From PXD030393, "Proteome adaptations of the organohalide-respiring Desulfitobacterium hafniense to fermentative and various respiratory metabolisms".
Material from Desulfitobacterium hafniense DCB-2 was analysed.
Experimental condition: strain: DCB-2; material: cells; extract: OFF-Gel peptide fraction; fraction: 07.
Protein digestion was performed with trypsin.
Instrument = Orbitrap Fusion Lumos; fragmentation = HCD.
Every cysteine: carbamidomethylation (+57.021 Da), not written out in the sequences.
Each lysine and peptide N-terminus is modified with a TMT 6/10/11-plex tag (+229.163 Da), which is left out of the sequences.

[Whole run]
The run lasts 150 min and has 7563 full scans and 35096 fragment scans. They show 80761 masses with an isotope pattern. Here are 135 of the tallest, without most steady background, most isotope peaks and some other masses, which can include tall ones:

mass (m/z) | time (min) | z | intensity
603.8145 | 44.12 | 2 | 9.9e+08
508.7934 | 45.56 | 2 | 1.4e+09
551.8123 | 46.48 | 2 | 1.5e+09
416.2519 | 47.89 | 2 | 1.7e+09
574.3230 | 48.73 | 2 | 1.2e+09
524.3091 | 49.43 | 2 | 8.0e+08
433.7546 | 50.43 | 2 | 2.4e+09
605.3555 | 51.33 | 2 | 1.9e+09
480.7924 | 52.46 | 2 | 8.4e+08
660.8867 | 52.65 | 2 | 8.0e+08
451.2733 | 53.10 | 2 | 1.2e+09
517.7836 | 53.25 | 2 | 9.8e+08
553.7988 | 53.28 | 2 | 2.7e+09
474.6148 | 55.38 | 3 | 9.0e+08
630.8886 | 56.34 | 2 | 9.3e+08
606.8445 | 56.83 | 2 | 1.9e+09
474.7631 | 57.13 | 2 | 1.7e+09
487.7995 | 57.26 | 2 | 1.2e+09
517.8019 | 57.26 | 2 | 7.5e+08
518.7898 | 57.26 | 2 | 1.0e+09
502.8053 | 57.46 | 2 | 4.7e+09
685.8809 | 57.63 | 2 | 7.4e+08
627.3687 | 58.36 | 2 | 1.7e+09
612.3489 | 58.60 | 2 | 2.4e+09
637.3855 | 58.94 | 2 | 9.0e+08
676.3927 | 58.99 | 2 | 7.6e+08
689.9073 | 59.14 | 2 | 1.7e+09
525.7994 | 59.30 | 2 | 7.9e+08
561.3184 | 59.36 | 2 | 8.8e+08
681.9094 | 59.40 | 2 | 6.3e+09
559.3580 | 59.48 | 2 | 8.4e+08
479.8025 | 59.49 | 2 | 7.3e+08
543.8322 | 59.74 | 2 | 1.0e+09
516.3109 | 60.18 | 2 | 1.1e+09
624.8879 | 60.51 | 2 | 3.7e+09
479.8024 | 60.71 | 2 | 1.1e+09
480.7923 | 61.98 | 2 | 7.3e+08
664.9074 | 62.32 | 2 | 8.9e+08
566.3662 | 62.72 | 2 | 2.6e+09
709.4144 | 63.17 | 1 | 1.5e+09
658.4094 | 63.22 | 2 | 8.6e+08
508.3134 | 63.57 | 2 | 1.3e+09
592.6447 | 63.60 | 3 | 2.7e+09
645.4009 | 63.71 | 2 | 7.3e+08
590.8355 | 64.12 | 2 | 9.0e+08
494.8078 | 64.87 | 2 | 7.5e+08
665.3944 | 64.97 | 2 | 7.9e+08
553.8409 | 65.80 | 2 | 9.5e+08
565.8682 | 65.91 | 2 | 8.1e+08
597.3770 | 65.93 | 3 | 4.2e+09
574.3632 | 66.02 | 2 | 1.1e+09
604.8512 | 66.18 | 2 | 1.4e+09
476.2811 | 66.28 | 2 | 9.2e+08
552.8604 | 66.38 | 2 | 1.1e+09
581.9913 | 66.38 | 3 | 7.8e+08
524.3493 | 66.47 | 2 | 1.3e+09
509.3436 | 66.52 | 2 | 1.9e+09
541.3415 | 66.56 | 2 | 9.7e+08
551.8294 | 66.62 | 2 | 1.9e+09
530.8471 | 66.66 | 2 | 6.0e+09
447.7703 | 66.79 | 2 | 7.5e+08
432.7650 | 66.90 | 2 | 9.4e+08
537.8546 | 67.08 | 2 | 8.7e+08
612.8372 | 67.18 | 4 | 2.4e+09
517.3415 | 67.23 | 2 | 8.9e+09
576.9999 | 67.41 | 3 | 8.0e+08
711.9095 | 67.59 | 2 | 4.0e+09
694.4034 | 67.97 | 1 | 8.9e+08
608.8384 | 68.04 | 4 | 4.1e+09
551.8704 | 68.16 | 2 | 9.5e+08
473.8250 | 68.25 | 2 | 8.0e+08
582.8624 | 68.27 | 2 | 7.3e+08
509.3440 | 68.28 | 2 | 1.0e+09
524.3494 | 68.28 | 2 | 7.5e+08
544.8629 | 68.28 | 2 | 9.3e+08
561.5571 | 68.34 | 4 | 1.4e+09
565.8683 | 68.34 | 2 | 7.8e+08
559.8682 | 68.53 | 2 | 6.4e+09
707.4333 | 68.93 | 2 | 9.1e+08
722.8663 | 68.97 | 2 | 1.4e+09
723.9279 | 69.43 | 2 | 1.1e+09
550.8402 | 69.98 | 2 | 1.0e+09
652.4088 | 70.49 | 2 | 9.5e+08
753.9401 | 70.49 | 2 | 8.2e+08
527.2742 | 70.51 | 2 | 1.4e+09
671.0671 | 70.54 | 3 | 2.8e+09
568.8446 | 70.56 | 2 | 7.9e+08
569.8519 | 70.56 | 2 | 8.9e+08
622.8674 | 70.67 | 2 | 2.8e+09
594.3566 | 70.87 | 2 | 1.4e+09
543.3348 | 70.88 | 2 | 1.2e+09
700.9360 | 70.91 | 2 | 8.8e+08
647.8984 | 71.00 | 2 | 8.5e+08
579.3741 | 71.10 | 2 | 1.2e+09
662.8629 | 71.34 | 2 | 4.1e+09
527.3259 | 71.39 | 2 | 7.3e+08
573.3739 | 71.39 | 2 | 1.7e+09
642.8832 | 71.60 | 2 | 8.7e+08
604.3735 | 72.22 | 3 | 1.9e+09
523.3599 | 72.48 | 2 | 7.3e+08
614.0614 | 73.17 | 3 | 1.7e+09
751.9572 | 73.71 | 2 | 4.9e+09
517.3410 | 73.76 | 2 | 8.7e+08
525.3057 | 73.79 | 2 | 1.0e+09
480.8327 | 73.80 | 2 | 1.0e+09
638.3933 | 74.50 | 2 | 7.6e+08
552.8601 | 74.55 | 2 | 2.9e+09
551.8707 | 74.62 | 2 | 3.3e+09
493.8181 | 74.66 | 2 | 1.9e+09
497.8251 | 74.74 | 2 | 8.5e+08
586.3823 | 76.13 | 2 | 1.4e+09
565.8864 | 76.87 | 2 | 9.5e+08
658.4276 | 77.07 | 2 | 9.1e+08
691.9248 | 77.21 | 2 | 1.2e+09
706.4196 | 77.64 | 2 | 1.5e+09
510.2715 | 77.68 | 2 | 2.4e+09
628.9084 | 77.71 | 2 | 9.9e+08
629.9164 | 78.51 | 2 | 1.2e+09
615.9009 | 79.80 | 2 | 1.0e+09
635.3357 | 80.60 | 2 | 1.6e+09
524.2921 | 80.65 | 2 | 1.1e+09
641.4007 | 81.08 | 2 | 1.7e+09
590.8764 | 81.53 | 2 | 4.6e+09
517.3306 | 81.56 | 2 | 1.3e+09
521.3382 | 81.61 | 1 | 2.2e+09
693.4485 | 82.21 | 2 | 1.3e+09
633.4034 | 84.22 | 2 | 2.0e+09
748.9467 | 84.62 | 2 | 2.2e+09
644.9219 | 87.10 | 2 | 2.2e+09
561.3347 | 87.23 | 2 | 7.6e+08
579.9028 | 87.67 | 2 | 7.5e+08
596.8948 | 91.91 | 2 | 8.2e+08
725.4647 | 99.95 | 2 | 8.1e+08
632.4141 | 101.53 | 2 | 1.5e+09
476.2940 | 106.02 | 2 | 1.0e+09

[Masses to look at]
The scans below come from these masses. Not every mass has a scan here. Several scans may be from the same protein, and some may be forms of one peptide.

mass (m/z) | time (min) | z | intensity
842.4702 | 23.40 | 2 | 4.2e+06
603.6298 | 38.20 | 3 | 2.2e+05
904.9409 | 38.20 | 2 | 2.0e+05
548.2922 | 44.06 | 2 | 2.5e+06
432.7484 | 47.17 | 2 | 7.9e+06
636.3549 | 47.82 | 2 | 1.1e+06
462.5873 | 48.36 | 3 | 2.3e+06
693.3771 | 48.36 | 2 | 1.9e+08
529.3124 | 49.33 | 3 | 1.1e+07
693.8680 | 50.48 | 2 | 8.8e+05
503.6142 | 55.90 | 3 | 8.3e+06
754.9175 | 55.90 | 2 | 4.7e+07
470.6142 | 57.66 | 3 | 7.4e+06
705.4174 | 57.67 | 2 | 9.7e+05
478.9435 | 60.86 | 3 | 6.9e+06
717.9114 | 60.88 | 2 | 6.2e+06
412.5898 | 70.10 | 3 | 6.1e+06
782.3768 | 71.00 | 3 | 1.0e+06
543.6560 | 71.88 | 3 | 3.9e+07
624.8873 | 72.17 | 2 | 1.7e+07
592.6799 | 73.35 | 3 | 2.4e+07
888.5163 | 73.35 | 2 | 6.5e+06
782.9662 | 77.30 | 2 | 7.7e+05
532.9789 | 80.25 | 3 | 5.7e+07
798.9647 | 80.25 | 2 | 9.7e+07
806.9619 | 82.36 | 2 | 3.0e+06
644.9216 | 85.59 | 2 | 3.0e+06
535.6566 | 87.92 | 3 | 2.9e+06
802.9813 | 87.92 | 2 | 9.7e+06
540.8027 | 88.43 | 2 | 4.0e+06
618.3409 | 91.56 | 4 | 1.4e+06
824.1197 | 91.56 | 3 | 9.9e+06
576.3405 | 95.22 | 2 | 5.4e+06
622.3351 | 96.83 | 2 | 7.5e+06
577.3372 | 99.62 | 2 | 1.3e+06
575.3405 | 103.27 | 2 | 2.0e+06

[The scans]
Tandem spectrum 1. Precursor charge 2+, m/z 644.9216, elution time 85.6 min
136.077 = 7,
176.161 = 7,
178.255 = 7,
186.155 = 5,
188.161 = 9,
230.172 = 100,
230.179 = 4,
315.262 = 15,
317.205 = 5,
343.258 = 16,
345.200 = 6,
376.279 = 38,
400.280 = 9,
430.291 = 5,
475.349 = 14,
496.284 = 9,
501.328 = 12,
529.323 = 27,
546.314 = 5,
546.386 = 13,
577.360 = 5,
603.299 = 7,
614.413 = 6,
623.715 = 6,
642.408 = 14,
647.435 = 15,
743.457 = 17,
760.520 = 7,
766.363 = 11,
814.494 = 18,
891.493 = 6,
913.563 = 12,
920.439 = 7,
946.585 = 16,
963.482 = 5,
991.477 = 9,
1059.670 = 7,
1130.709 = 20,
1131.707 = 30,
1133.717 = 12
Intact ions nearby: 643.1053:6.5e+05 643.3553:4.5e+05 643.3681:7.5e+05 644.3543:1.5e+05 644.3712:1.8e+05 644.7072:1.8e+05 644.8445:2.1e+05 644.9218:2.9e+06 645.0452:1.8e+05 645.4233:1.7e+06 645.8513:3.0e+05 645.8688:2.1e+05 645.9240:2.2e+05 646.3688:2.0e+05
Peptide matches:
  LGEITAVK [0.99]
Protein: Periplasmic binding protein (Dhaf_1544, B8FP69)
Fragment ions:
ion	m/z
intact tag	230.172
y1+	376.279
b3+	529.323
b6+	814.494
b5+	743.457
b1+	343.258
y7+	946.585
y4+	647.435
a1+	315.262
b4+	642.408
y2+	475.349
y3+	546.386
a3+	501.328
b7+	913.563
b2+	400.280
y5+	760.520
a4+	614.413

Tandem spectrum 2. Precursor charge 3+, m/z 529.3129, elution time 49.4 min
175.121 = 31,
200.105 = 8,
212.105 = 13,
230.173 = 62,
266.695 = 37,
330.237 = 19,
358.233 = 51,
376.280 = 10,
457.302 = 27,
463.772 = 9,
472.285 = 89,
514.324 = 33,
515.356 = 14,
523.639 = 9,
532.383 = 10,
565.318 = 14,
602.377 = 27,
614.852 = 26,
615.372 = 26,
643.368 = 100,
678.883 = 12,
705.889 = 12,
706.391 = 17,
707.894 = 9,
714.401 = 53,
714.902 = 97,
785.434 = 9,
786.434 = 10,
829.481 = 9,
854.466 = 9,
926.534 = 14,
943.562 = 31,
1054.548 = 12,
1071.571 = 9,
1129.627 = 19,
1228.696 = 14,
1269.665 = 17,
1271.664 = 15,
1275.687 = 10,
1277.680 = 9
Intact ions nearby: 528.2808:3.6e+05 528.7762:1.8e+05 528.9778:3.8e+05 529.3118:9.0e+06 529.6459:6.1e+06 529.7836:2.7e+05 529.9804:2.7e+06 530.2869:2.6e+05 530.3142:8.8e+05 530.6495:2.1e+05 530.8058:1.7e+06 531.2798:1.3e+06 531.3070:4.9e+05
Peptide matches:
  QVGEPNAEKR [0.99]
Protein: Hydro-lyase, Fe-S type, tartrate/fumarate subfamily, alpha subunit (Dhaf_4397, B8FVK0)
Fragment ions:
ion	m/z
b4+	643.368
y6++	472.285
intact tag	230.173
b1+	358.233
y2++	266.695
b3+	514.324
y6+	943.562
y1+	175.121
b2+	457.302
y9++	614.852
a4+	615.372
y8+	1129.627
a1+	330.237
y9+	1228.696
y2-NH3+	515.356
y8++	565.318
y6-NH3+	926.534
internal PN	212.105
b8+	1054.548
y2+	532.383
b6+	854.466
prec-NH3+++	523.639
y5-NH3+	829.481
y6-NH3++	463.772

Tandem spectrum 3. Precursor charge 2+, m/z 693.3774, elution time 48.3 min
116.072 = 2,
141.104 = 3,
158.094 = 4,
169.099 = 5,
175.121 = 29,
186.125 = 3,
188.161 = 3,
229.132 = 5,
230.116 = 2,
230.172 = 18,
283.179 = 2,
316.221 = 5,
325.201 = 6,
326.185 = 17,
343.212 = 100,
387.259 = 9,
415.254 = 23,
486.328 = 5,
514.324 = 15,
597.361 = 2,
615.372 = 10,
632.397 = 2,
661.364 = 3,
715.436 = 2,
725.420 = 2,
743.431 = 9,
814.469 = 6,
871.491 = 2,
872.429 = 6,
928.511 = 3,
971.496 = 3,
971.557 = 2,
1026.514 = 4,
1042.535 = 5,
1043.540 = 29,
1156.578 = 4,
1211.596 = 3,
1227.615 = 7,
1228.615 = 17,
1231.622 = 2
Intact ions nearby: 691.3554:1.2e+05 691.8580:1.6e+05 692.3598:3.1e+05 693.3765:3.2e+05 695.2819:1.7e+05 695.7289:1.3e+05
Peptide matches:
  NAVTQAGGDPAR [0.99]
Protein: Urocanate reductase (Dhaf_3960, B8FSI5)
Fragment ions:
ion	m/z
y3+	343.212
b9+	1043.540
y1+	175.121
b2+	415.254
intact tag	230.172
y3-NH3+	326.185
b3+	514.324
b4+	615.372
b5+	743.431
a2+	387.259
b6+	814.469
y9+	872.429
y3-H2O+	325.201
a3+	486.328
internal PA	169.099
y2-NH3+	229.132
y11+	1042.535
a1+	316.221
y1-NH3+	158.094
b9-NH3+	1026.514
y10+	971.496
internal PA-CO	141.104
b8+	928.511
b5-H2O+	725.420
b4-H2O+	597.361
b7+	871.491
internal TQ	230.116
a5+	715.436

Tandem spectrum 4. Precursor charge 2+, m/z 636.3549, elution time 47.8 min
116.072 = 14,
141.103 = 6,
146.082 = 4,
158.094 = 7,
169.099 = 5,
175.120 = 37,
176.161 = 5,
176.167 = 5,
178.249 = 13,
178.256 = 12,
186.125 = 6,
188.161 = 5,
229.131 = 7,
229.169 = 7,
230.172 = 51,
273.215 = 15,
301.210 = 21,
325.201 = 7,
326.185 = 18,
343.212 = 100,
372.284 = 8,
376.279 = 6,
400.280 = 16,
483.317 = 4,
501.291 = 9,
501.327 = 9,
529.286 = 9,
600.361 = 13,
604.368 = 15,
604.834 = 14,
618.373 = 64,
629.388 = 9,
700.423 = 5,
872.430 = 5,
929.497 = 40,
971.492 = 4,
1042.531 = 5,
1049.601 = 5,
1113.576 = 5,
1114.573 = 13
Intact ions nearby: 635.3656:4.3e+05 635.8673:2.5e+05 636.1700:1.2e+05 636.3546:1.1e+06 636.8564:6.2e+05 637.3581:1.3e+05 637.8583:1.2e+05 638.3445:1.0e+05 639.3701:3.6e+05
Against scan 3, the neutral mass is about 114.04 Da lighter. The peaks in common include scan 3's y1+, y3+, y9+ and y10+. Shifted by that mass: scan 3's b2+ to 301.210 (b1+ here), b3+ to 400.280 (b2+ here), b4+ to 501.327 (b3+ here), b5+ to 629.388 (b4+ here), b6+ to 700.423 (b5+ here).
Peptide matches:
  AVTQAGGDPAR [0.99]
Protein: Urocanate reductase (Dhaf_3960, B8FSI5)
Fragment ions:
ion	m/z
y3+	343.212
intact tag	230.172
b8+	929.497
y1+	175.120
b1+	301.210
y3-NH3+	326.185
b2+	400.280
a1+	273.215
b4+	629.388
b3+	501.327
a2+	372.284
y2-NH3+	229.131
y3-H2O+	325.201
y1-NH3+	158.094
internal PA-CO	141.103
internal PA	169.099
b5+	700.423
y9+	872.430
y10+	971.492
b3-H2O+	483.317

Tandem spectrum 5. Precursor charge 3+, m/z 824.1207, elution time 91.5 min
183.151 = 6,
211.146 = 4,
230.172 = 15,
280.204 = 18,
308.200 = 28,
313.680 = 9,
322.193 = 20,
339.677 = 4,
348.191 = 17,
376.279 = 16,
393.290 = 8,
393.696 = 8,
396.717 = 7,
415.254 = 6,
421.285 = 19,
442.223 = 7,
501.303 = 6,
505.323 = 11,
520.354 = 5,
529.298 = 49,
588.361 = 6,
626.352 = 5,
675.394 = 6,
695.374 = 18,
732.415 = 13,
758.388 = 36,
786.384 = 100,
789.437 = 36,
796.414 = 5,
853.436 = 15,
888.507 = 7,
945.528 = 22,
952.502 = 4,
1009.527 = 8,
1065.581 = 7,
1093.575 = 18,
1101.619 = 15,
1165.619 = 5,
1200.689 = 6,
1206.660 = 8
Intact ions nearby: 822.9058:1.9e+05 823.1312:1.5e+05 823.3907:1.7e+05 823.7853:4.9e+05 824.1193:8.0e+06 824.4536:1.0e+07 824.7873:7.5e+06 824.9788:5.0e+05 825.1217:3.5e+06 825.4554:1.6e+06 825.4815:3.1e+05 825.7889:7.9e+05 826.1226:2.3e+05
Peptide matches:
  AGGNPCPPIIVGVGVGGSM[Oxidation]EK [0.99]
Protein: Hydro-lyase, Fe-S type, tartrate/fumarate subfamily, alpha subunit (Dhaf_4397, B8FVK0)
Fragment ions:
ion	m/z
b6+	786.384
b4+	529.298
a6+	758.388
y6-CH4SO+	789.437
internal PPI	308.200
y8-CH4SO+	945.528
internal PPII	421.285
b9+	1093.575
y1+	376.279
y6+	853.436
y10-CH4SO+	1101.619
intact tag	230.172
y5-CH4SO+	732.415
y2+	505.323
y8+	1009.527
b10+	1206.660
a9+	1065.581
y7-CH4SO+	888.507
y3-CH4SO+	588.361
a4+	501.303
internal PI-CO	183.151
y4-CH4SO+	675.394
y11-CH4SO+	1200.689
b3+	415.254
y5+	796.414
b5+	626.352
internal PPIIV	520.354
y10+	1165.619
y7+	952.502
internal PI	211.146

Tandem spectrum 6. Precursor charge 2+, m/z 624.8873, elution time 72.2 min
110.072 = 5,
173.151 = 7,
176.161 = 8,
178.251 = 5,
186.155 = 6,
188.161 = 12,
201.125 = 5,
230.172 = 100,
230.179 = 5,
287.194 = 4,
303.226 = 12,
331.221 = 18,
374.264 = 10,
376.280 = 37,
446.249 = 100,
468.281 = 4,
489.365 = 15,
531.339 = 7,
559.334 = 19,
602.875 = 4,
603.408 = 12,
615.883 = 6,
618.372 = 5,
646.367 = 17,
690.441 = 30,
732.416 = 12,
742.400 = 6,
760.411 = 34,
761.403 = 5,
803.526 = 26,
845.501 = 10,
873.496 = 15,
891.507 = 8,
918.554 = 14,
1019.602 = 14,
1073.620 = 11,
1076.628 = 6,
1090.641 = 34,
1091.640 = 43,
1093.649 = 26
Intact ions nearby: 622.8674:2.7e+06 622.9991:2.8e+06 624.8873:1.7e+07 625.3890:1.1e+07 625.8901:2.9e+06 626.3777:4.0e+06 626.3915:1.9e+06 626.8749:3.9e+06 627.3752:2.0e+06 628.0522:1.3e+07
Peptide matches:
  TDISNLK [0.99]
Protein: Uncharacterized protein (Dhaf_3732, B8FRI8)
Fragment ions:
ion	m/z
intact tag	230.172
b2+	446.249
y1+	376.280
b5+	760.411
y4+	690.441
y5+	803.526
b3+	559.334
b1+	331.221
b4+	646.367
y2+	489.365
b6+	873.496
y6+	918.554
y3+	603.408
a1+	303.226
a5+	732.416
a6+	845.501
a3+	531.339
b5-H2O+	742.400
prec-H2O++	615.883
a4+	618.372
internal IS	201.125

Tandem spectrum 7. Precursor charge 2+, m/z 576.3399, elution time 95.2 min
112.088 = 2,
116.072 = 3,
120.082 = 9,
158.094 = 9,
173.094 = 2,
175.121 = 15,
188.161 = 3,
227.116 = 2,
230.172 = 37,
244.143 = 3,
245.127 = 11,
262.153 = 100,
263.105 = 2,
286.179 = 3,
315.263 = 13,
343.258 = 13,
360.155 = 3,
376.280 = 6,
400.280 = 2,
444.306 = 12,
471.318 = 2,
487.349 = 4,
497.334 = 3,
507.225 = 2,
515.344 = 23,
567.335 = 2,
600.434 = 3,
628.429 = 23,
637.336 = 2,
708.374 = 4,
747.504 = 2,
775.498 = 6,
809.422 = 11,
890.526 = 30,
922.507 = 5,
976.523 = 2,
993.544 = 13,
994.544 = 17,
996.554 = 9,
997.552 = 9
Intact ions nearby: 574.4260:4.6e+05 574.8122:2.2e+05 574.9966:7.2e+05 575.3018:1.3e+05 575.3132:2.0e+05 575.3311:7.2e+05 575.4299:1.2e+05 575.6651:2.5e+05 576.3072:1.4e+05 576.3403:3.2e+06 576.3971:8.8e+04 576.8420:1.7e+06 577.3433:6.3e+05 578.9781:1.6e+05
Peptide matches:
  ITALFDSR [0.99]
Protein: Uncharacterized protein (Dhaf_3732, B8FRI8)
Fragment ions:
ion	m/z
y2+	262.153
intact tag	230.172
b6+	890.526
b3+	515.344
b4+	628.429
y1+	175.121
b1+	343.258
a1+	315.263
b2+	444.306
y7+	809.422
y2-NH3+	245.127
y1-NH3+	158.094
immonium F	120.082
b5+	775.498
a3+	487.349
y6+	708.374
a4+	600.434
y2-H2O+	244.143
internal TAL	286.179
y3-NH3+	360.155
b3-H2O+	497.334
internal TA	173.094
internal FD	263.105
y5+	637.336
prec-H2O++	567.335
immonium R-NH3	112.088
y4-NH3+	507.225
a5+	747.504

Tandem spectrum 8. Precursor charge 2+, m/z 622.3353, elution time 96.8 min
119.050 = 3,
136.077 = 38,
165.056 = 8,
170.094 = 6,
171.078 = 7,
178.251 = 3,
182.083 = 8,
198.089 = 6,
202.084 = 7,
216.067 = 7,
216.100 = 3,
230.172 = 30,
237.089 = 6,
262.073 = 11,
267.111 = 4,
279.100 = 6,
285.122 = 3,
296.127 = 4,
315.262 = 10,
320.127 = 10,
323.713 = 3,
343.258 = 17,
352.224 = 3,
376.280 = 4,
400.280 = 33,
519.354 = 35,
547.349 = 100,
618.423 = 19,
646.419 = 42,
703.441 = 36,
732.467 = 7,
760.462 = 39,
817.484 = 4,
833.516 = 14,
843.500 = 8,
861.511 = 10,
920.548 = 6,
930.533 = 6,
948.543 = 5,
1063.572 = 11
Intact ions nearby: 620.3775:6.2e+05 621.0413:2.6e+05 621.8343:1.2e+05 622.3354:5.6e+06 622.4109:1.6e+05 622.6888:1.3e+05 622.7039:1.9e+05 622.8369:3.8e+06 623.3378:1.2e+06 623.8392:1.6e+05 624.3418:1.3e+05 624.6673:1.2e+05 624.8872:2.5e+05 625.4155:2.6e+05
Peptide matches:
  LGFVGGTSNY [0.99]
Protein: Urocanate reductase (Dhaf_3960, B8FSI5)
Fragment ions:
ion	m/z
b3+	547.349
b4+	646.419
b6+	760.462
immonium Y	136.077
b5+	703.441
a3+	519.354
b2+	400.280
intact tag	230.172
a4+	618.423
b1+	343.258
a7+	833.516
a1+	315.262
b7+	861.511
b7-H2O+	843.500
y1+	182.083
a6+	732.467
internal SN	202.084
y2-NH3+	279.100
b8-H2O+	930.533
internal GGT-H2O	198.089
a8+	920.548
b8+	948.543
y2+	296.127
internal GGT	216.100

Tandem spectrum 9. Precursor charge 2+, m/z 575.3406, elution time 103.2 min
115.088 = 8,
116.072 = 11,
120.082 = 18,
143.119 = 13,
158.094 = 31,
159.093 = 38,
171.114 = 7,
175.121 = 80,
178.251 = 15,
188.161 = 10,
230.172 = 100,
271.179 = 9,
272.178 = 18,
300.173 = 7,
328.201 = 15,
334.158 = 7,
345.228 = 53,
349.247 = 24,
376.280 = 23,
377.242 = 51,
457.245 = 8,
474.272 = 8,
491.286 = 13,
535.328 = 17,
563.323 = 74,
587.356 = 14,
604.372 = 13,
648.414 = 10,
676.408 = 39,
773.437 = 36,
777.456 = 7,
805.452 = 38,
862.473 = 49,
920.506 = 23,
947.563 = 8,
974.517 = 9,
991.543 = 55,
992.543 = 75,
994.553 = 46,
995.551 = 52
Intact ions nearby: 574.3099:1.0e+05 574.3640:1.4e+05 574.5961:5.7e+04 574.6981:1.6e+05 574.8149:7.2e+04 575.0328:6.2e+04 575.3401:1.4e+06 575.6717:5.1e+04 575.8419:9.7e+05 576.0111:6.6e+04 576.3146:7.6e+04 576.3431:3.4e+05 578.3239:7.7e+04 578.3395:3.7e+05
Peptide matches:
  FWIEGLR [0.99]
Protein: Phosphatidylglycerol--prolipoprotein diacylglyceryl transferase (lgt, B8FP79)
Fragment ions:
ion	m/z
intact tag	230.172
y1+	175.121
b2+	563.323
y3+	345.228
b1+	377.242
b5+	862.473
b3+	676.408
b4+	805.452
immonium W	159.093
y6+	773.437
y1-NH3+	158.094
a1+	349.247
internal WI-CO	272.178
immonium F	120.082
a2+	535.328
y3-NH3+	328.201
y5+	587.356
internal GL-CO	143.119
a3+	648.414
y2-NH3+	271.179
y4+	474.272
y4-NH3+	457.245
a4+	777.456
internal GL	171.114
internal WI	300.173

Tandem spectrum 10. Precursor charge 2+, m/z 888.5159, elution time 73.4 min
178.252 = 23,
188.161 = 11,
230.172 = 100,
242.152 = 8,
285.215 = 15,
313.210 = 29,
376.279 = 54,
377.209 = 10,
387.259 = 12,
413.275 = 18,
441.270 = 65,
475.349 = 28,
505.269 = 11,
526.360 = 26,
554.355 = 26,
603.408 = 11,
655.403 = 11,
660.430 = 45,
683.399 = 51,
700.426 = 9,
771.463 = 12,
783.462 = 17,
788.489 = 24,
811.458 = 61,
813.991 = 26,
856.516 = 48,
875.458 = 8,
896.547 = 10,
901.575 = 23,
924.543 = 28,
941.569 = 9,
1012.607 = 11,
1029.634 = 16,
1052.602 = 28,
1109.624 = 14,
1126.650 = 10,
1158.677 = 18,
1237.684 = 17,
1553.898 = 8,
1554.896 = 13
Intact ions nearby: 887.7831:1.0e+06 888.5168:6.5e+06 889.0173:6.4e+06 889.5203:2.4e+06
Peptide matches:
  M[Oxidation]QIEQLQGQVK [0.99]
Protein: DUF4349 domain-containing protein (Dhaf_2837, B8FXE2)
Fragment ions:
ion	m/z
intact tag	230.172
b2-CH4SO+	441.270
b5-CH4SO+	811.458
y1+	376.279
b4-CH4SO+	683.399
prec-CH4SO++	856.516
y4+	660.430
y2+	475.349
b6-CH4SO+	924.543
b7-CH4SO+	1052.602
b3-CH4SO+	554.355
y5+	788.489
y6+	901.575
y8+	1158.677
b9-CH4SO+	1237.684
y7+	1029.634
b8-CH4SO+	1109.624
y5-NH3+	771.463
b2+	505.269
y3+	603.408
y7-NH3+	1012.607
b1+	377.209
b5+	875.458

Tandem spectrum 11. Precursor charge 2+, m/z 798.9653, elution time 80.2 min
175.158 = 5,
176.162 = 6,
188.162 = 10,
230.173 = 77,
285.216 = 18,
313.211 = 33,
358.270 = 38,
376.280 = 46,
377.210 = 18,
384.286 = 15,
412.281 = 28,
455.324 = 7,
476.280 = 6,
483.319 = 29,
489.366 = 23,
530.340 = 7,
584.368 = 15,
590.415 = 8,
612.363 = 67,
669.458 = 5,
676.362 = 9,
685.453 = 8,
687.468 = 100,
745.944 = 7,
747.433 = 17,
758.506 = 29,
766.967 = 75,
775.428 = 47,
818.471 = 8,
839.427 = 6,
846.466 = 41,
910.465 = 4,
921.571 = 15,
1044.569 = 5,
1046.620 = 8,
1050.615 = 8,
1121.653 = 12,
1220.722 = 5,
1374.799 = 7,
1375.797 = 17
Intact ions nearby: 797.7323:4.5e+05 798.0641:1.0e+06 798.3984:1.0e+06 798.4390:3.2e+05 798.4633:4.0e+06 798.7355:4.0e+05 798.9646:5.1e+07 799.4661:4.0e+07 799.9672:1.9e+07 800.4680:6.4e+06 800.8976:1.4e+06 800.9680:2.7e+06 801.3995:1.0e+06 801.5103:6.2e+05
Peptide matches:
  M[Oxidation]VAEYAPTLK [0.99]
Protein: Urocanate reductase (Dhaf_3960, B8FSI5)
Fragment ions:
ion	m/z
y4+	687.468
intact tag	230.173
prec-CH4SO++	766.967
b4-CH4SO+	612.363
b5-CH4SO+	775.428
y1+	376.280
b6-CH4SO+	846.466
y1-H2O+	358.270
b3-CH4SO+	483.319
y5+	758.506
b2-CH4SO+	412.281
y2+	489.366
b1+	377.210
y6+	921.571
y8+	1121.653
b4+	676.362
y3+	590.415
y7+	1050.615
b5+	839.427
b2+	476.280
b8-CH4SO+	1044.569
y4-H2O+	669.458
y9+	1220.722
b6+	910.465

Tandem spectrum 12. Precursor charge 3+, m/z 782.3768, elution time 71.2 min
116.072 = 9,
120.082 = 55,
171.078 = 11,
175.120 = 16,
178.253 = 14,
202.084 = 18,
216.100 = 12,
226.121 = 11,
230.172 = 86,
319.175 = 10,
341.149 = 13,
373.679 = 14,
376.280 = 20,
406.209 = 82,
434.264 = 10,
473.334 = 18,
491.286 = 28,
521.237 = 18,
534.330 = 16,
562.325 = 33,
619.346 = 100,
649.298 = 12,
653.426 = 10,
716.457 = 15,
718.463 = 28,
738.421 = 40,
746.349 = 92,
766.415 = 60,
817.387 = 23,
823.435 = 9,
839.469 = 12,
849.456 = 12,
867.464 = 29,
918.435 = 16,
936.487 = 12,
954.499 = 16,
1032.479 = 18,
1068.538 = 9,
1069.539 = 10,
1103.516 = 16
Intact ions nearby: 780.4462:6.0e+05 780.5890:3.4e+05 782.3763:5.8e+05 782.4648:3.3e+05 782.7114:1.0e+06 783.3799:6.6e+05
Peptide matches:
  GFGAGFTSNSSANTAPQDSGSR [0.99]
Protein: DUF4349 domain-containing protein (Dhaf_2837, B8FXE2)
Fragment ions:
ion	m/z
b5+	619.346
y7+	746.349
intact tag	230.172
y4+	406.209
b6+	766.415
immonium F	120.082
a6+	738.421
b4+	562.325
b7+	867.464
b3+	491.286
y8+	817.387
y10+	1032.479
y5+	521.237
internal SN	202.084
y1+	175.120
a4+	534.330
b8+	954.499
y9+	918.435
y11+	1103.516
y7++	373.679
internal PQD	341.149
y6+	649.298
a7+	839.469
b8-H2O+	936.487
b7-H2O+	849.456
internal NT	216.100
internal PQ	226.121
b2+	434.264
y3+	319.175
b9+ M+1	1069.539
b9+	1068.538

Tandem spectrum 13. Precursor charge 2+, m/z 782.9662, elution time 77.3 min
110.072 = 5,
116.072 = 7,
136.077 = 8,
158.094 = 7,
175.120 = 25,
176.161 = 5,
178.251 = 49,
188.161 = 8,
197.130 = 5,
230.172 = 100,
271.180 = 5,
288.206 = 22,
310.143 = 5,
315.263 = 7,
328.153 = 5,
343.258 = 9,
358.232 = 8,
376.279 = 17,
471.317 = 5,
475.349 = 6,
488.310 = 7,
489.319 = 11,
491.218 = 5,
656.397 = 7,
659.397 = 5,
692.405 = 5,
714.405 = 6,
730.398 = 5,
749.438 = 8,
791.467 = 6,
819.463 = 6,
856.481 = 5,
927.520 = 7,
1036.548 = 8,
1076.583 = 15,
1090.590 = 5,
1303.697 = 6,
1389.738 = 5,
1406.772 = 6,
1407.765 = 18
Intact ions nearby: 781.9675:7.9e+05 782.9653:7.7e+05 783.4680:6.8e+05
Peptide matches:
  IAGQ[Deamidated]NAAAYVK [0.55]
  IAGQN[Deamidated]AAAYVK [0.45]
The doubt is over which residue is modified.
Protein: Urocanate reductase (Dhaf_3960, B8FSI5)
Fragment ions for the leading candidate:
ion	m/z
intact tag	230.172
y1+	376.279
b1+	343.258
immonium Y	136.077
a1+	315.263
b8+	927.520
b5+	714.405
y2+	475.349
b3+	471.317
b9+	1090.590
b7+	856.481

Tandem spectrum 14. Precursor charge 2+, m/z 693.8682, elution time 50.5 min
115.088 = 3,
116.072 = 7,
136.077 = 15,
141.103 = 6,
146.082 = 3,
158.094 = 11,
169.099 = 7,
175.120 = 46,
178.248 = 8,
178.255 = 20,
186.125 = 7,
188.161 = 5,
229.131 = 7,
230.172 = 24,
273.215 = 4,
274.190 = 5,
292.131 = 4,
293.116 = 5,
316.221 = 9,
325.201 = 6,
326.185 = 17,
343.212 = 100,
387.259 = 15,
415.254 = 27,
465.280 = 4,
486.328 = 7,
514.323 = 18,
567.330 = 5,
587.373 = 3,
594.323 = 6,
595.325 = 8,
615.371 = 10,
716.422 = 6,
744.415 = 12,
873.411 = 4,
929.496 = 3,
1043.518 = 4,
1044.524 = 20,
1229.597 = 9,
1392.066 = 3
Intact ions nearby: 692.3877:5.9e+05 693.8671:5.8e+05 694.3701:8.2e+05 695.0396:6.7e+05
Compared with scan 3, this peptide measures about 0.98 Da heavier. The peaks in common include that scan's b2+, b3+, b4+, y1+ and y3+. Moved by the same mass: that scan's b5+ to 744.415, b8+ to 929.496, b9+ to 1044.524, y9+ to 873.411, y11+ to 1043.518.
Peptide matches:
  NAVTQ[Deamidated]AGGDPAR [0.99]
Protein: Urocanate reductase (Dhaf_3960, B8FSI5)
Fragment ions:
ion	m/z
y3+	343.212
y1+	175.120
b2+	415.254
intact tag	230.172
b9+	1044.524
b3+	514.323
y3-NH3+	326.185
a2+	387.259
b5+	744.415
y1-NH3+	158.094
b4+	615.371
a1+	316.221
y2-NH3+	229.131
a3+	486.328
internal PA	169.099
y3-H2O+	325.201
a5+	716.422
internal PA-CO	141.103
y9+	873.411
y11+	1043.518
a4+	587.373
b8+	929.496

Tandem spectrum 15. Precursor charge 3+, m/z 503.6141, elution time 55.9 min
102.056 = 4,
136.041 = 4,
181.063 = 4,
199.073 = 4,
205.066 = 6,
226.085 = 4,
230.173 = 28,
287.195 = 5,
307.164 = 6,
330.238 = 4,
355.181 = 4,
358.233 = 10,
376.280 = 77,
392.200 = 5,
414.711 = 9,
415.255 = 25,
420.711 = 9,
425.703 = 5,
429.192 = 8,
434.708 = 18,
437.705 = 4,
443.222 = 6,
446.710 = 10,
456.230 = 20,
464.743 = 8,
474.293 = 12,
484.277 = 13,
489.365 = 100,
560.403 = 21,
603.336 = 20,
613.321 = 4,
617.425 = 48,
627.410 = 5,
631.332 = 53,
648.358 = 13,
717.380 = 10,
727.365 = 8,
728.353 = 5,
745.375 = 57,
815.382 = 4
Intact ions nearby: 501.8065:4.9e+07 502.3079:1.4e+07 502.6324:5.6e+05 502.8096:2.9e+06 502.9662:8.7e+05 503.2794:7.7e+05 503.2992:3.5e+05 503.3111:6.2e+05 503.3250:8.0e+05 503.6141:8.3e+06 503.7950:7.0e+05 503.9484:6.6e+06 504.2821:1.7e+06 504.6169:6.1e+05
Peptide matches:
  GAGSENM[Oxidation]GALK [0.99]
Protein: Hydro-lyase, Fe-S type, tartrate/fumarate subfamily, alpha subunit (Dhaf_4397, B8FVK0)
Fragment ions:
ion	m/z
y2+	489.365
y1+	376.280
b6+	745.375
b5+	631.332
y4+	617.425
intact tag	230.173
b3+	415.255
y3+	560.403
a5+	603.336
b4-H2O+	484.277
b2+	358.233
a6+	717.380
b6-H2O+	727.365
internal M[Oxidation]G	205.066
b6-NH3+	728.353
b1+	287.195
b5-H2O+	613.321
immonium E	102.056
a2+	330.238

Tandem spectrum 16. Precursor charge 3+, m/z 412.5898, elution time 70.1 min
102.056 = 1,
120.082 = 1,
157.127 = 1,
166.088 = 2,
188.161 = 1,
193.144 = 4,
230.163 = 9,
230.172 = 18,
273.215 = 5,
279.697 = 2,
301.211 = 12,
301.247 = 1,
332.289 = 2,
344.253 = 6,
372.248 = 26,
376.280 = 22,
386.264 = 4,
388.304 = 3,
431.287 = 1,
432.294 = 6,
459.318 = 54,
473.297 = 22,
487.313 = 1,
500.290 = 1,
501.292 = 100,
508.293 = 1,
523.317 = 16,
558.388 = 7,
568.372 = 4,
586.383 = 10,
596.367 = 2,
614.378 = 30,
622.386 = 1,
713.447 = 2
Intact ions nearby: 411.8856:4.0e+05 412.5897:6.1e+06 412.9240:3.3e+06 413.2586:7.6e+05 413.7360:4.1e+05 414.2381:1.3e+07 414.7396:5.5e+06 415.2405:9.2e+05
Peptide matches:
  AAELVM[Oxidation]K [0.99]
Protein: Urocanate reductase (Dhaf_3960, B8FSI5)
Fragment ions:
ion	m/z
b3+	501.292
y2-CH4SO+	459.318
b4+	614.378
b2+	372.248
y1+	376.280
a3+	473.297
intact tag	230.172
y2+	523.317
b1+	301.211
a4+	586.383
y3-CH4SO+	558.388
a2+	344.253
a1+	273.215
b5+	713.447
b4-H2O+	596.367
immonium E	102.056
y3+	622.386

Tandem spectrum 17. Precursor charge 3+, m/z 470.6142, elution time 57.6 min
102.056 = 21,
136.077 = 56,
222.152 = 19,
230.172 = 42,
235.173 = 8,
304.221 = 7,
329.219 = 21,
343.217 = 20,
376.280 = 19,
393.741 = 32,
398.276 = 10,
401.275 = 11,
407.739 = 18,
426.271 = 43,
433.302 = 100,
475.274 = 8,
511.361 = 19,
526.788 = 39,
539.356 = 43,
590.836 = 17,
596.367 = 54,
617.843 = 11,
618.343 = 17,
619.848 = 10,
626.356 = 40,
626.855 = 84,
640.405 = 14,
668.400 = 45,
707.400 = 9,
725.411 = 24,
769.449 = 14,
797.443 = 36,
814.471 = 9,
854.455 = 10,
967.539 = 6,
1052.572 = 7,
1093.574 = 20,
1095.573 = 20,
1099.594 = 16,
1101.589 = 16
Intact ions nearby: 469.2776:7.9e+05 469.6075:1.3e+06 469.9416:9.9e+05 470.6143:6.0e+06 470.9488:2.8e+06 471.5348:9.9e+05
Peptide matches:
  GRLEEYGK [0.99]
Protein: DUF4349 domain-containing protein (Dhaf_2837, B8FXE2)
Fragment ions:
ion	m/z
y2+	433.302
immonium Y	136.077
y3+	596.367
b4-NH3+	668.400
b2-NH3+	426.271
b3-NH3+	539.356
intact tag	230.172
b5-NH3+	797.443
y4+	725.411
immonium E	102.056
b4++	343.217
y1+	376.280
b2++	222.152
b5++	407.739
y5+	854.455
y4-H2O+	707.400
b5+	814.471
y6+	967.539

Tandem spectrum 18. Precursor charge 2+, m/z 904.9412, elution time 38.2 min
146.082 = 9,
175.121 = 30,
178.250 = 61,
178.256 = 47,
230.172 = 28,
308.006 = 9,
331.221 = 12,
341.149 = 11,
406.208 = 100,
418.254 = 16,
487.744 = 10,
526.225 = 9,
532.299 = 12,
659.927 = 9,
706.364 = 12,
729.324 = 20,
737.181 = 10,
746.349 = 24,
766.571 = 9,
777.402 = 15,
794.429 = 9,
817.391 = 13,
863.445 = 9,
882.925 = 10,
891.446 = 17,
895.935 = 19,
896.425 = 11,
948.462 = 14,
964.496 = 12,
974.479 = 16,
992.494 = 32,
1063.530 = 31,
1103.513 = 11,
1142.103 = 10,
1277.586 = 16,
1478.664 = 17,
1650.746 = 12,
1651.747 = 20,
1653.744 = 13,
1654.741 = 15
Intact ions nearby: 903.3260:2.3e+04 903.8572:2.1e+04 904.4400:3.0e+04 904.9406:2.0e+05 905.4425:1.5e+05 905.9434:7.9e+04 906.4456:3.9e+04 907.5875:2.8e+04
Against scan 12, this peptide measures about 536.24 Da lighter. The peaks in common include that scan's y1+, y4+, y7+, y8+ and y11+. Moved by the same mass: that scan's b7+ to 331.221 (b1+ here), b8+ to 418.254 (b2+ here), b9+ to 532.299 (b3+ here).
Peptide matches:
  TSNSSANTAPQDSGSR [0.99]
Protein: DUF4349 domain-containing protein (Dhaf_2837, B8FXE2)
Fragment ions:
ion	m/z
y4+	406.208
b8+	992.494
b9+	1063.530
y1+	175.121
intact tag	230.172
y7+	746.349
y7-NH3+	729.324
prec-H2O++	895.935
y15+	1478.664
b7+	891.446
b2+	418.254
b8-H2O+	974.479
y13+	1277.586
b6+	777.402
y8+	817.391
b3+	532.299
b1+	331.221
b5+	706.364
a8+	964.496
y11+	1103.513
prec-NH3++	896.425
internal PQD	341.149
a7+	863.445

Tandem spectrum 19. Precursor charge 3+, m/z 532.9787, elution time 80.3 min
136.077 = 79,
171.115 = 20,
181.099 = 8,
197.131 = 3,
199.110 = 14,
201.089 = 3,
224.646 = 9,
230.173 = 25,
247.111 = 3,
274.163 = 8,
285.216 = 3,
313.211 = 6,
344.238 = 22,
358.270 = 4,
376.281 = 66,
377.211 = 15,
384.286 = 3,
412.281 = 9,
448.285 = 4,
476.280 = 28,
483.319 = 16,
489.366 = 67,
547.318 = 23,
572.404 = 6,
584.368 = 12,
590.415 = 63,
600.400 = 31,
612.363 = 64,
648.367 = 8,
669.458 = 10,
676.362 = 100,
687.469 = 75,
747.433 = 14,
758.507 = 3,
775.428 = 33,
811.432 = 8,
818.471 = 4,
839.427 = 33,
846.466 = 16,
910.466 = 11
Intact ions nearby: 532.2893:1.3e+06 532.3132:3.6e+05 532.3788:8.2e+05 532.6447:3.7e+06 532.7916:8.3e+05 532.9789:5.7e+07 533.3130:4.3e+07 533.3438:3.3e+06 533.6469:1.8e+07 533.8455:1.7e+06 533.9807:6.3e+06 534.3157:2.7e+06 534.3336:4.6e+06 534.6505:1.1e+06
The same neutral mass as scan 11, in a different charge state and at about the same time. The peaks in common include that scan's b4+, b5+, b6+, y1+, y2+, y3+, y4+ and y5+.
Peptide matches:
  M[Oxidation]VAEYAPTLK [0.99]
Protein: Urocanate reductase (Dhaf_3960, B8FSI5)
Fragment ions:
ion	m/z
b4+	676.362
immonium Y	136.077
y4+	687.469
y2+	489.366
y1+	376.281
b4-CH4SO+	612.363
y3+	590.415
b5-CH4SO+	775.428
b5+	839.427
b2+	476.280
intact tag	230.173
b3+	547.318
y4++	344.238
internal VA	171.115
b6-CH4SO+	846.466
b3-CH4SO+	483.319
b1+	377.211
internal PT	199.110
b6+	910.466
y4-H2O+	669.458
b2-CH4SO+	412.281
a5+	811.432
internal PT-H2O	181.099
a4+	648.367
y3-H2O+	572.404
y1-H2O+	358.270
a2+	448.285
y5+	758.507
internal AE	201.089

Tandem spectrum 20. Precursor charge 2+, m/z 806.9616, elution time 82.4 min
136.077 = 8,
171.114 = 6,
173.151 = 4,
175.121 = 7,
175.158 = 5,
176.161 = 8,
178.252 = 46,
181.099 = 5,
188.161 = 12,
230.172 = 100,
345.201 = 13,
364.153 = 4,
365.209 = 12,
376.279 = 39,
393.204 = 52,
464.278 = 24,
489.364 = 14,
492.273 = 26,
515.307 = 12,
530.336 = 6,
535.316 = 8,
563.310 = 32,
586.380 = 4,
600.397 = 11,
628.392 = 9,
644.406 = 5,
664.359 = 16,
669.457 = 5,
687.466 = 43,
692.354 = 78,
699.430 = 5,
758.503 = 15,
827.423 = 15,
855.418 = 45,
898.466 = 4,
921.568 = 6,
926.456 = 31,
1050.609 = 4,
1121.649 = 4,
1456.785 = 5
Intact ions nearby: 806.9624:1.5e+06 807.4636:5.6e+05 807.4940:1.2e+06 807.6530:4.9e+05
Relative to scan 11, the neutral mass is about 15.99 Da heavier. Shared peaks include scan 11's y1+, y2+, y4+, y5+, y6+, y7+ and y8+. Moved by the same mass: scan 11's b1+ to 393.204, b2+ to 492.273, b4+ to 692.354, b5+ to 855.418, b6+ to 926.456.
Peptide matches:
  M[Dioxidation]VAEYAPTLK [0.90]
Protein: Urocanate reductase (Dhaf_3960, B8FSI5)
Fragment ions:
ion	m/z
intact tag	230.172
b4+	692.354
b1+	393.204
b5+	855.418
y4+	687.466
y1+	376.279
b3+	563.310
b6+	926.456
b2+	492.273
a2+	464.278
a4+	664.359
a5+	827.423
y5+	758.503
y2+	489.364
a1+	365.209
immonium Y	136.077
a3+	535.316
internal VA	171.114
y6+	921.568
y4-H2O+	669.457
y8+	1121.649
y7+	1050.609
internal AEY	364.153
a6+	898.466

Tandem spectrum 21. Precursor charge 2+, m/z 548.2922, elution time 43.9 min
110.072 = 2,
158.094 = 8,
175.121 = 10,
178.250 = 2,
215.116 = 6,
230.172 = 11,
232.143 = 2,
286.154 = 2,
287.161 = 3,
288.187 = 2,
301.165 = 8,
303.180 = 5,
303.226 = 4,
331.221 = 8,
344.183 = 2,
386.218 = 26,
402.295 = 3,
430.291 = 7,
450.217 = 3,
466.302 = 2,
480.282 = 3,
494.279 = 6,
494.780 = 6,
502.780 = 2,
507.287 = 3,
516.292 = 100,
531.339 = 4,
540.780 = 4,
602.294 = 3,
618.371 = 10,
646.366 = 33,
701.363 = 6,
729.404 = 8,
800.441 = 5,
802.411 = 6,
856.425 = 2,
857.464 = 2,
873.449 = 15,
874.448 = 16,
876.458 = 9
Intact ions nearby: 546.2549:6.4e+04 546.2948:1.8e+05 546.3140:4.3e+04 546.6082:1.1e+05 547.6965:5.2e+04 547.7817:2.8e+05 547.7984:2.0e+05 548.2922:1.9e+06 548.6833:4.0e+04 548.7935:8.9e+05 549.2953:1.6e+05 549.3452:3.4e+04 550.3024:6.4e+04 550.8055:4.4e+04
Peptide matches:
  TVTDM[Oxidation]AGR [0.99]
Protein: Periplasmic binding protein (Dhaf_1544, B8FP69)
Fragment ions:
ion	m/z
prec-CH4SO++	516.292
b4+	646.366
y4-CH4SO+	386.218
intact tag	230.172
a4+	618.371
y1+	175.121
b5-CH4SO+	729.404
y1-NH3+	158.094
b1+	331.221
b2+	430.291
y2-NH3+	215.116
y7-CH4SO+	701.363
b6-CH4SO+	800.441
y3+	303.180
a1+	303.226
b3+	531.339
y6-CH4SO+	602.294
a2+	402.295
y4+	450.217
y2+	232.143
b7-CH4SO+	857.464
y3-NH3+	286.154

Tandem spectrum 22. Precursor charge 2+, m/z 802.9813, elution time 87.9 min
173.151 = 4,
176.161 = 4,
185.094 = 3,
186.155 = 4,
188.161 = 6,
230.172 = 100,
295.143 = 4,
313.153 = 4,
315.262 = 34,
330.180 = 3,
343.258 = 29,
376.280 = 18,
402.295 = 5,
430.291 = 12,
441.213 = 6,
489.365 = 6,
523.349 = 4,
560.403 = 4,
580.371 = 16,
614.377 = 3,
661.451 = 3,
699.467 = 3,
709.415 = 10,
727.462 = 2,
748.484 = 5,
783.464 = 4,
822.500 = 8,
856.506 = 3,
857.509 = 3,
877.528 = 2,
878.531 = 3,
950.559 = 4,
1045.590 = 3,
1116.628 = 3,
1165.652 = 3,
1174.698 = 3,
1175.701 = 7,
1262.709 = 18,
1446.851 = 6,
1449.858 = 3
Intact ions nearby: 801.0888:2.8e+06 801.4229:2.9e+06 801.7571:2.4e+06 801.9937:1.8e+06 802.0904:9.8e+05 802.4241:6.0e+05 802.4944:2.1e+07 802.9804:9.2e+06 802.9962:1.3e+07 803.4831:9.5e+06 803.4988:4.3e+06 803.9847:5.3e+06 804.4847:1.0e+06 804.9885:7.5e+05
Peptide matches:
  IPSQQLEGFK [0.99]
Protein: DUF4349 domain-containing protein (Dhaf_2837, B8FXE2)
Fragment ions:
ion	m/z
intact tag	230.172
a1+	315.262
b1+	343.258
y9+	1262.709
y1+	376.280
y3+	580.371
y4+	709.415
y5+	822.500
internal PSQQ	441.213
y2+	523.349
internal PSQ	313.153
y6+	950.559
b5+	783.464
internal PSQ-H2O	295.143
internal PS	185.094
b6-H2O+	878.531
y8+	1165.652

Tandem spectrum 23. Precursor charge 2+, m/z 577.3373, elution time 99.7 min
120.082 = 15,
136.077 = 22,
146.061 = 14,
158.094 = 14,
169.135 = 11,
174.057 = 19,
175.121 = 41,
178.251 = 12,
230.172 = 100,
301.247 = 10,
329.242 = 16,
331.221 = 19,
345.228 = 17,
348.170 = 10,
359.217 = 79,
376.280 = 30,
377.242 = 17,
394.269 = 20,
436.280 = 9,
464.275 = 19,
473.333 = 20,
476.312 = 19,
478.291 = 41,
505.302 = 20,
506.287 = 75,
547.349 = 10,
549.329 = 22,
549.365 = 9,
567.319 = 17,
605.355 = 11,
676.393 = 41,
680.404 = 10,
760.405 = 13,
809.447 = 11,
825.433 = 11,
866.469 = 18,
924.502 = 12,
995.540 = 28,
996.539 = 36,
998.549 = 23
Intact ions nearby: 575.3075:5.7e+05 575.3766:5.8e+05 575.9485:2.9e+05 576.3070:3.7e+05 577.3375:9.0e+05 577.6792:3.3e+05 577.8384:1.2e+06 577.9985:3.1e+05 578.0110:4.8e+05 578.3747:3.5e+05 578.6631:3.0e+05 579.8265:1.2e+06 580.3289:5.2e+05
Against scan 9, the neutral mass is about 3.99 Da heavier. Recurring here: that scan's b1+, y1+ and y3+. Moved by the same mass: that scan's b2+ to 567.319, b3+ to 680.404, b4+ to 809.447, b5+ to 866.469.
Peptide matches:
  FW[Trp->Kynurenin]IEGLR [0.90]
Protein: Phosphatidylglycerol--prolipoprotein diacylglyceryl transferase (lgt, B8FP79)
Fragment ions:
ion	m/z
intact tag	230.172
y1+	175.121
b5+	866.469
y3+	345.228
b1+	377.242
b2+	567.319
immonium F	120.082
y1-NH3+	158.094
y6-NH3+	760.405
b4+	809.447
b3+	680.404

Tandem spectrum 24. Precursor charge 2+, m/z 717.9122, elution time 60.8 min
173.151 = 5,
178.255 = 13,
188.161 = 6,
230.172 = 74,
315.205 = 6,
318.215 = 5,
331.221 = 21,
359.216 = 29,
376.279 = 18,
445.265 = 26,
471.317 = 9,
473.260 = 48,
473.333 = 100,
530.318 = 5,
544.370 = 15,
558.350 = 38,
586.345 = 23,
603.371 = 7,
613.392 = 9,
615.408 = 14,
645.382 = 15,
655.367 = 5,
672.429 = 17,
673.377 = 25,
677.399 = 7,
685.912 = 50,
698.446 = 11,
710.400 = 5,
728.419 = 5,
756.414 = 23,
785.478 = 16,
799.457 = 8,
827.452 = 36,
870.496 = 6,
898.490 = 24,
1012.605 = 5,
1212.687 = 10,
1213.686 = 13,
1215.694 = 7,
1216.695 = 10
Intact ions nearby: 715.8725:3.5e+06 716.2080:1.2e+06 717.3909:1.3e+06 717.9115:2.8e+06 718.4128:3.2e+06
Peptide matches:
  ENISM[Oxidation]AAPK [0.99]
Protein: DUF4349 domain-containing protein (Dhaf_2837, B8FXE2)
Fragment ions:
ion	m/z
y2+	473.333
intact tag	230.172
prec-CH4SO++	685.912
b2+	473.260
a3+	558.350
b6-CH4SO+	827.452
b1+	359.216
a2+	445.265
b4+	673.377
b7-CH4SO+	898.490
b5-CH4SO+	756.414
b3+	586.345
a1+	331.221
y1+	376.279
y6-CH4SO+	785.478
y3+	544.370
a4+	645.382
y4+	615.408
y5-CH4SO+	698.446
y8-CH4SO+	1012.605
b4-H2O+	655.367

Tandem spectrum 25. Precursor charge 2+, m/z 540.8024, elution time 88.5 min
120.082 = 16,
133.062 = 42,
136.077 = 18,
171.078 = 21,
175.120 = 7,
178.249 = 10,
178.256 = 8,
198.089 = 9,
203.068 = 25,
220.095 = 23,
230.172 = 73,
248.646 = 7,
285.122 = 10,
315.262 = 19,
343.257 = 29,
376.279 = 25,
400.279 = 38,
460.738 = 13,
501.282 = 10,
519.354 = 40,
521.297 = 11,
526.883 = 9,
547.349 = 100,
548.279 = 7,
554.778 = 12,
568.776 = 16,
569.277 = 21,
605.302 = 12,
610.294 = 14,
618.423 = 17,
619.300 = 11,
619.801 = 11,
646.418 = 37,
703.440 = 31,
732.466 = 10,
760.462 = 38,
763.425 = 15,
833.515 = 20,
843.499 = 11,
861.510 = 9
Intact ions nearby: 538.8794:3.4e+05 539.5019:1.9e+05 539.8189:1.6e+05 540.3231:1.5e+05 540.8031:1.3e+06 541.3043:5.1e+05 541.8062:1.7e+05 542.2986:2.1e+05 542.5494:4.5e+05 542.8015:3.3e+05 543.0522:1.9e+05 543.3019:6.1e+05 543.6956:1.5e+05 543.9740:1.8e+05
Against scan 8, this peptide measures about 163.07 Da lighter. Shared peaks include scan 8's b1+, b2+, b3+, b4+, b5+, b6+ and b7+. Moved by the same mass: that scan's y2+ to 133.062 (y1+ here).
Peptide matches:
  LGFVGGTSN [0.99]
Protein: Urocanate reductase (Dhaf_3960, B8FSI5)
Fragment ions:
ion	m/z
b3+	547.349
intact tag	230.172
y1+	133.062
a3+	519.354
b6+	760.462
b2+	400.279
b4+	646.418
b5+	703.440
b1+	343.257
y2-NH3+	203.068
y2+	220.095
a7+	833.515
a1+	315.262
a4+	618.423
immonium F	120.082
b7-H2O+	843.499
a6+	732.466
b7+	861.510

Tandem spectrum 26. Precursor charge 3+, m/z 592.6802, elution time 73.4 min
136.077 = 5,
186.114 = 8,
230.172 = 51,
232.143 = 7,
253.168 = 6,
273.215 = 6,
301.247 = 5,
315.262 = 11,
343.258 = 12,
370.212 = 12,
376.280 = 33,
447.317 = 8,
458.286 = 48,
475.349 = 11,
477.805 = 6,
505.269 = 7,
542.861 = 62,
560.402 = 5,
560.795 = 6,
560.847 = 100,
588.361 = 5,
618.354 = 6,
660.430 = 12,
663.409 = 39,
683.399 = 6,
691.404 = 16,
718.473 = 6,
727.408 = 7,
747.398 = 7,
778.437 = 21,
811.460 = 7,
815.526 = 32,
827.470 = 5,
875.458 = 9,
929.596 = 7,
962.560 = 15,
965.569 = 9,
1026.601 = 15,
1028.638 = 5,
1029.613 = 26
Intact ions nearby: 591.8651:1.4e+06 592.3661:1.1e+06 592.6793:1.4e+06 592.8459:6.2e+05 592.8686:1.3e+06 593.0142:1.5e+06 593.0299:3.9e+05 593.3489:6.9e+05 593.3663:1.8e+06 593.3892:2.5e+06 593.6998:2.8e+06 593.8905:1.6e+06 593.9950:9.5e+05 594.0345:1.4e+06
The same neutral mass as scan 10, at another charge and at about the same time. Shared peaks include scan 10's b2+, b5+, y1+, y2+ and y4+.
Peptide matches:
  M[Oxidation]QIEQLQGQVK [0.99]
Protein: DUF4349 domain-containing protein (Dhaf_2837, B8FXE2)
Fragment ions:
ion	m/z
intact tag	230.172
y1+	376.280
y10-H2O++	691.404
y4+	660.430
y2+	475.349
b5+	875.458
b2+	505.269
b4+	747.398
b5-CH4SO+	811.460
b4-CH4SO+	683.399
b3+	618.354

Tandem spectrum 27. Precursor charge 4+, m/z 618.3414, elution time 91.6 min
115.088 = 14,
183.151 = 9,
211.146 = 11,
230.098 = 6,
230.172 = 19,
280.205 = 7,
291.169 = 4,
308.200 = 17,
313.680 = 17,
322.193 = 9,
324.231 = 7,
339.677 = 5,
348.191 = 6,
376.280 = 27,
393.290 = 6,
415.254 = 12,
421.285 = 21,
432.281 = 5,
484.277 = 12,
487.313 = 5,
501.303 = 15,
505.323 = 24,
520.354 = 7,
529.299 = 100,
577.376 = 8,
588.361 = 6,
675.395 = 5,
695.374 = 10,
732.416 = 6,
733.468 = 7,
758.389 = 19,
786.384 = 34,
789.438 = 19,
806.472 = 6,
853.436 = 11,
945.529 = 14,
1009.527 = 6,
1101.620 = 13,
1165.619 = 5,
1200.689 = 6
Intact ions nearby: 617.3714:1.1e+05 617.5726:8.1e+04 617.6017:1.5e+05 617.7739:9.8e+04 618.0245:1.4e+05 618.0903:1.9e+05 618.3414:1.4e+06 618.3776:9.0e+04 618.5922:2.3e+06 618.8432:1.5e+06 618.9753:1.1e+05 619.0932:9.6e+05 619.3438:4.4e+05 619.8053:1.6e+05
The same neutral mass as scan 5, at another charge and at about the same time. Recurring here: that scan's b3+, b4+, b6+, y1+, y2+, y6+, y8+ and y10+.
Peptide matches:
  AGGNPCPPIIVGVGVGGSM[Oxidation]EK [0.90]
Protein: Hydro-lyase, Fe-S type, tartrate/fumarate subfamily, alpha subunit (Dhaf_4397, B8FVK0)
Fragment ions:
ion	m/z
b4+	529.299
b6+	786.384
y1+	376.280
y2+	505.323
internal PPII	421.285
intact tag	230.172
a6+	758.389
y6-CH4SO+	789.438
internal PPI	308.200
a4+	501.303
y8-CH4SO+	945.529
y10-CH4SO+	1101.620
b3+	415.254
y6+	853.436
internal PI	211.146
internal PI-CO	183.151
internal PPIIVG	577.376
internal PPIIV	520.354
internal PII	324.231
y8+	1009.527
y3-CH4SO+	588.361
y11-CH4SO+	1200.689
y5-CH4SO+	732.416
y2-H2O+	487.313
y10+	1165.619
y4-CH4SO+	675.395

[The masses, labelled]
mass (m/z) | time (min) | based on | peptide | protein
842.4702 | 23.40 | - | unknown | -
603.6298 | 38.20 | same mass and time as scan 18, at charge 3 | TSNSSANTAPQDSGSR | DUF4349 domain-containing protein (B8FXE2)
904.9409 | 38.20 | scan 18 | TSNSSANTAPQDSGSR | DUF4349 domain-containing protein (B8FXE2)
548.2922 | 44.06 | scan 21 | TVTDM[Oxidation]AGR | Periplasmic binding protein (B8FP69)
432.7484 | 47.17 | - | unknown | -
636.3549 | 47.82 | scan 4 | AVTQAGGDPAR | Urocanate reductase (B8FSI5)
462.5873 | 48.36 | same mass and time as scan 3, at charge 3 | NAVTQAGGDPAR | Urocanate reductase (B8FSI5)
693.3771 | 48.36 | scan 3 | NAVTQAGGDPAR | Urocanate reductase (B8FSI5)
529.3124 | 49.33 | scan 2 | QVGEPNAEKR | Hydro-lyase, Fe-S type, tartrate/fumarate subfamily, alpha subunit (B8FVK0)
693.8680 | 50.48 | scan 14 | NAVTQ[Deamidated]AGGDPAR | Urocanate reductase (B8FSI5)
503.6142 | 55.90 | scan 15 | GAGSENM[Oxidation]GALK | Hydro-lyase, Fe-S type, tartrate/fumarate subfamily, alpha subunit (B8FVK0)
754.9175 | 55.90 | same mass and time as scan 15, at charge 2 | GAGSENM[Oxidation]GALK | Hydro-lyase, Fe-S type, tartrate/fumarate subfamily, alpha subunit (B8FVK0)
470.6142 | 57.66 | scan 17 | GRLEEYGK | DUF4349 domain-containing protein (B8FXE2)
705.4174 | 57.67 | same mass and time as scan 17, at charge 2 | GRLEEYGK | DUF4349 domain-containing protein (B8FXE2)
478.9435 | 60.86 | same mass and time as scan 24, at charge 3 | ENISM[Oxidation]AAPK | DUF4349 domain-containing protein (B8FXE2)
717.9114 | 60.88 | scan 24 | ENISM[Oxidation]AAPK | DUF4349 domain-containing protein (B8FXE2)
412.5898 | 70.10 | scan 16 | AAELVM[Oxidation]K | Urocanate reductase (B8FSI5)
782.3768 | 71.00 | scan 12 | GFGAGFTSNSSANTAPQDSGSR | DUF4349 domain-containing protein (B8FXE2)
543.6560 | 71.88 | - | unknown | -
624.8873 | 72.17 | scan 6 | TDISNLK | Uncharacterized protein (B8FRI8)
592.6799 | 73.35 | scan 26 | M[Oxidation]QIEQLQGQVK | DUF4349 domain-containing protein (B8FXE2)
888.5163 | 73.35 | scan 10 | M[Oxidation]QIEQLQGQVK | DUF4349 domain-containing protein (B8FXE2)
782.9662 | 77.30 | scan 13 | IAGQ[Deamidated]NAAAYVK (site uncertain) | Urocanate reductase (B8FSI5)
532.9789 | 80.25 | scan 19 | M[Oxidation]VAEYAPTLK | Urocanate reductase (B8FSI5)
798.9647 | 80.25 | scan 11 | M[Oxidation]VAEYAPTLK | Urocanate reductase (B8FSI5)
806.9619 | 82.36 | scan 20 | M[Dioxidation]VAEYAPTLK | Urocanate reductase (B8FSI5)
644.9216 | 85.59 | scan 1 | LGEITAVK | Periplasmic binding protein (B8FP69)
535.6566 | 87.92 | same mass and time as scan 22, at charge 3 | IPSQQLEGFK | DUF4349 domain-containing protein (B8FXE2)
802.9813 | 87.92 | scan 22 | IPSQQLEGFK | DUF4349 domain-containing protein (B8FXE2)
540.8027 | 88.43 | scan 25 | LGFVGGTSN | Urocanate reductase (B8FSI5)
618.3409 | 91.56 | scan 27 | AGGNPCPPIIVGVGVGGSM[Oxidation]EK | Hydro-lyase, Fe-S type, tartrate/fumarate subfamily, alpha subunit (B8FVK0)
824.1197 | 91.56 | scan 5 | AGGNPCPPIIVGVGVGGSM[Oxidation]EK | Hydro-lyase, Fe-S type, tartrate/fumarate subfamily, alpha subunit (B8FVK0)
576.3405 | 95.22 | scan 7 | ITALFDSR | Uncharacterized protein (B8FRI8)
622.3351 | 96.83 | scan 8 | LGFVGGTSNY | Urocanate reductase (B8FSI5)
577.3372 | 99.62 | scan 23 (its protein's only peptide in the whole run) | FW[Trp->Kynurenin]IEGLR | lgt (rests on one peptide)
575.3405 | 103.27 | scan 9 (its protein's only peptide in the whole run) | FWIEGLR | lgt (rests on one peptide)

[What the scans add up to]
- Scans 1 and 21: 2 peptides of Periplasmic binding protein (Dhaf_1544, B8FP69). These scans cover residues 46-53 and 284-291 of its 360 residues.
- Scans 2, 5, 15 and 27: 3 peptides of Hydro-lyase, Fe-S type, tartrate/fumarate subfamily, alpha subunit (Dhaf_4397, B8FVK0). These scans cover residues 147-157, 179-199 and 211-220 of its 289 residues.
- Scans 3, 4, 8, 11, 13, 14, 16, 19, 20 and 25: 7 peptides of Urocanate reductase (Dhaf_3960, B8FSI5). These scans cover residues 120-131, 178-187, 292-298, 334-343 and 567-577 of its 577 residues.
- Scans 6 and 7: 2 peptides of Uncharacterized protein (Dhaf_3732, B8FRI8). These scans cover residues 122-128 and 198-205 of its 240 residues.
- Scans 10, 12, 17, 18, 22, 24 and 26: 6 peptides of DUF4349 domain-containing protein (Dhaf_2837, B8FXE2). These scans cover residues 117-147, 266-283 and 340-350 of its 439 residues.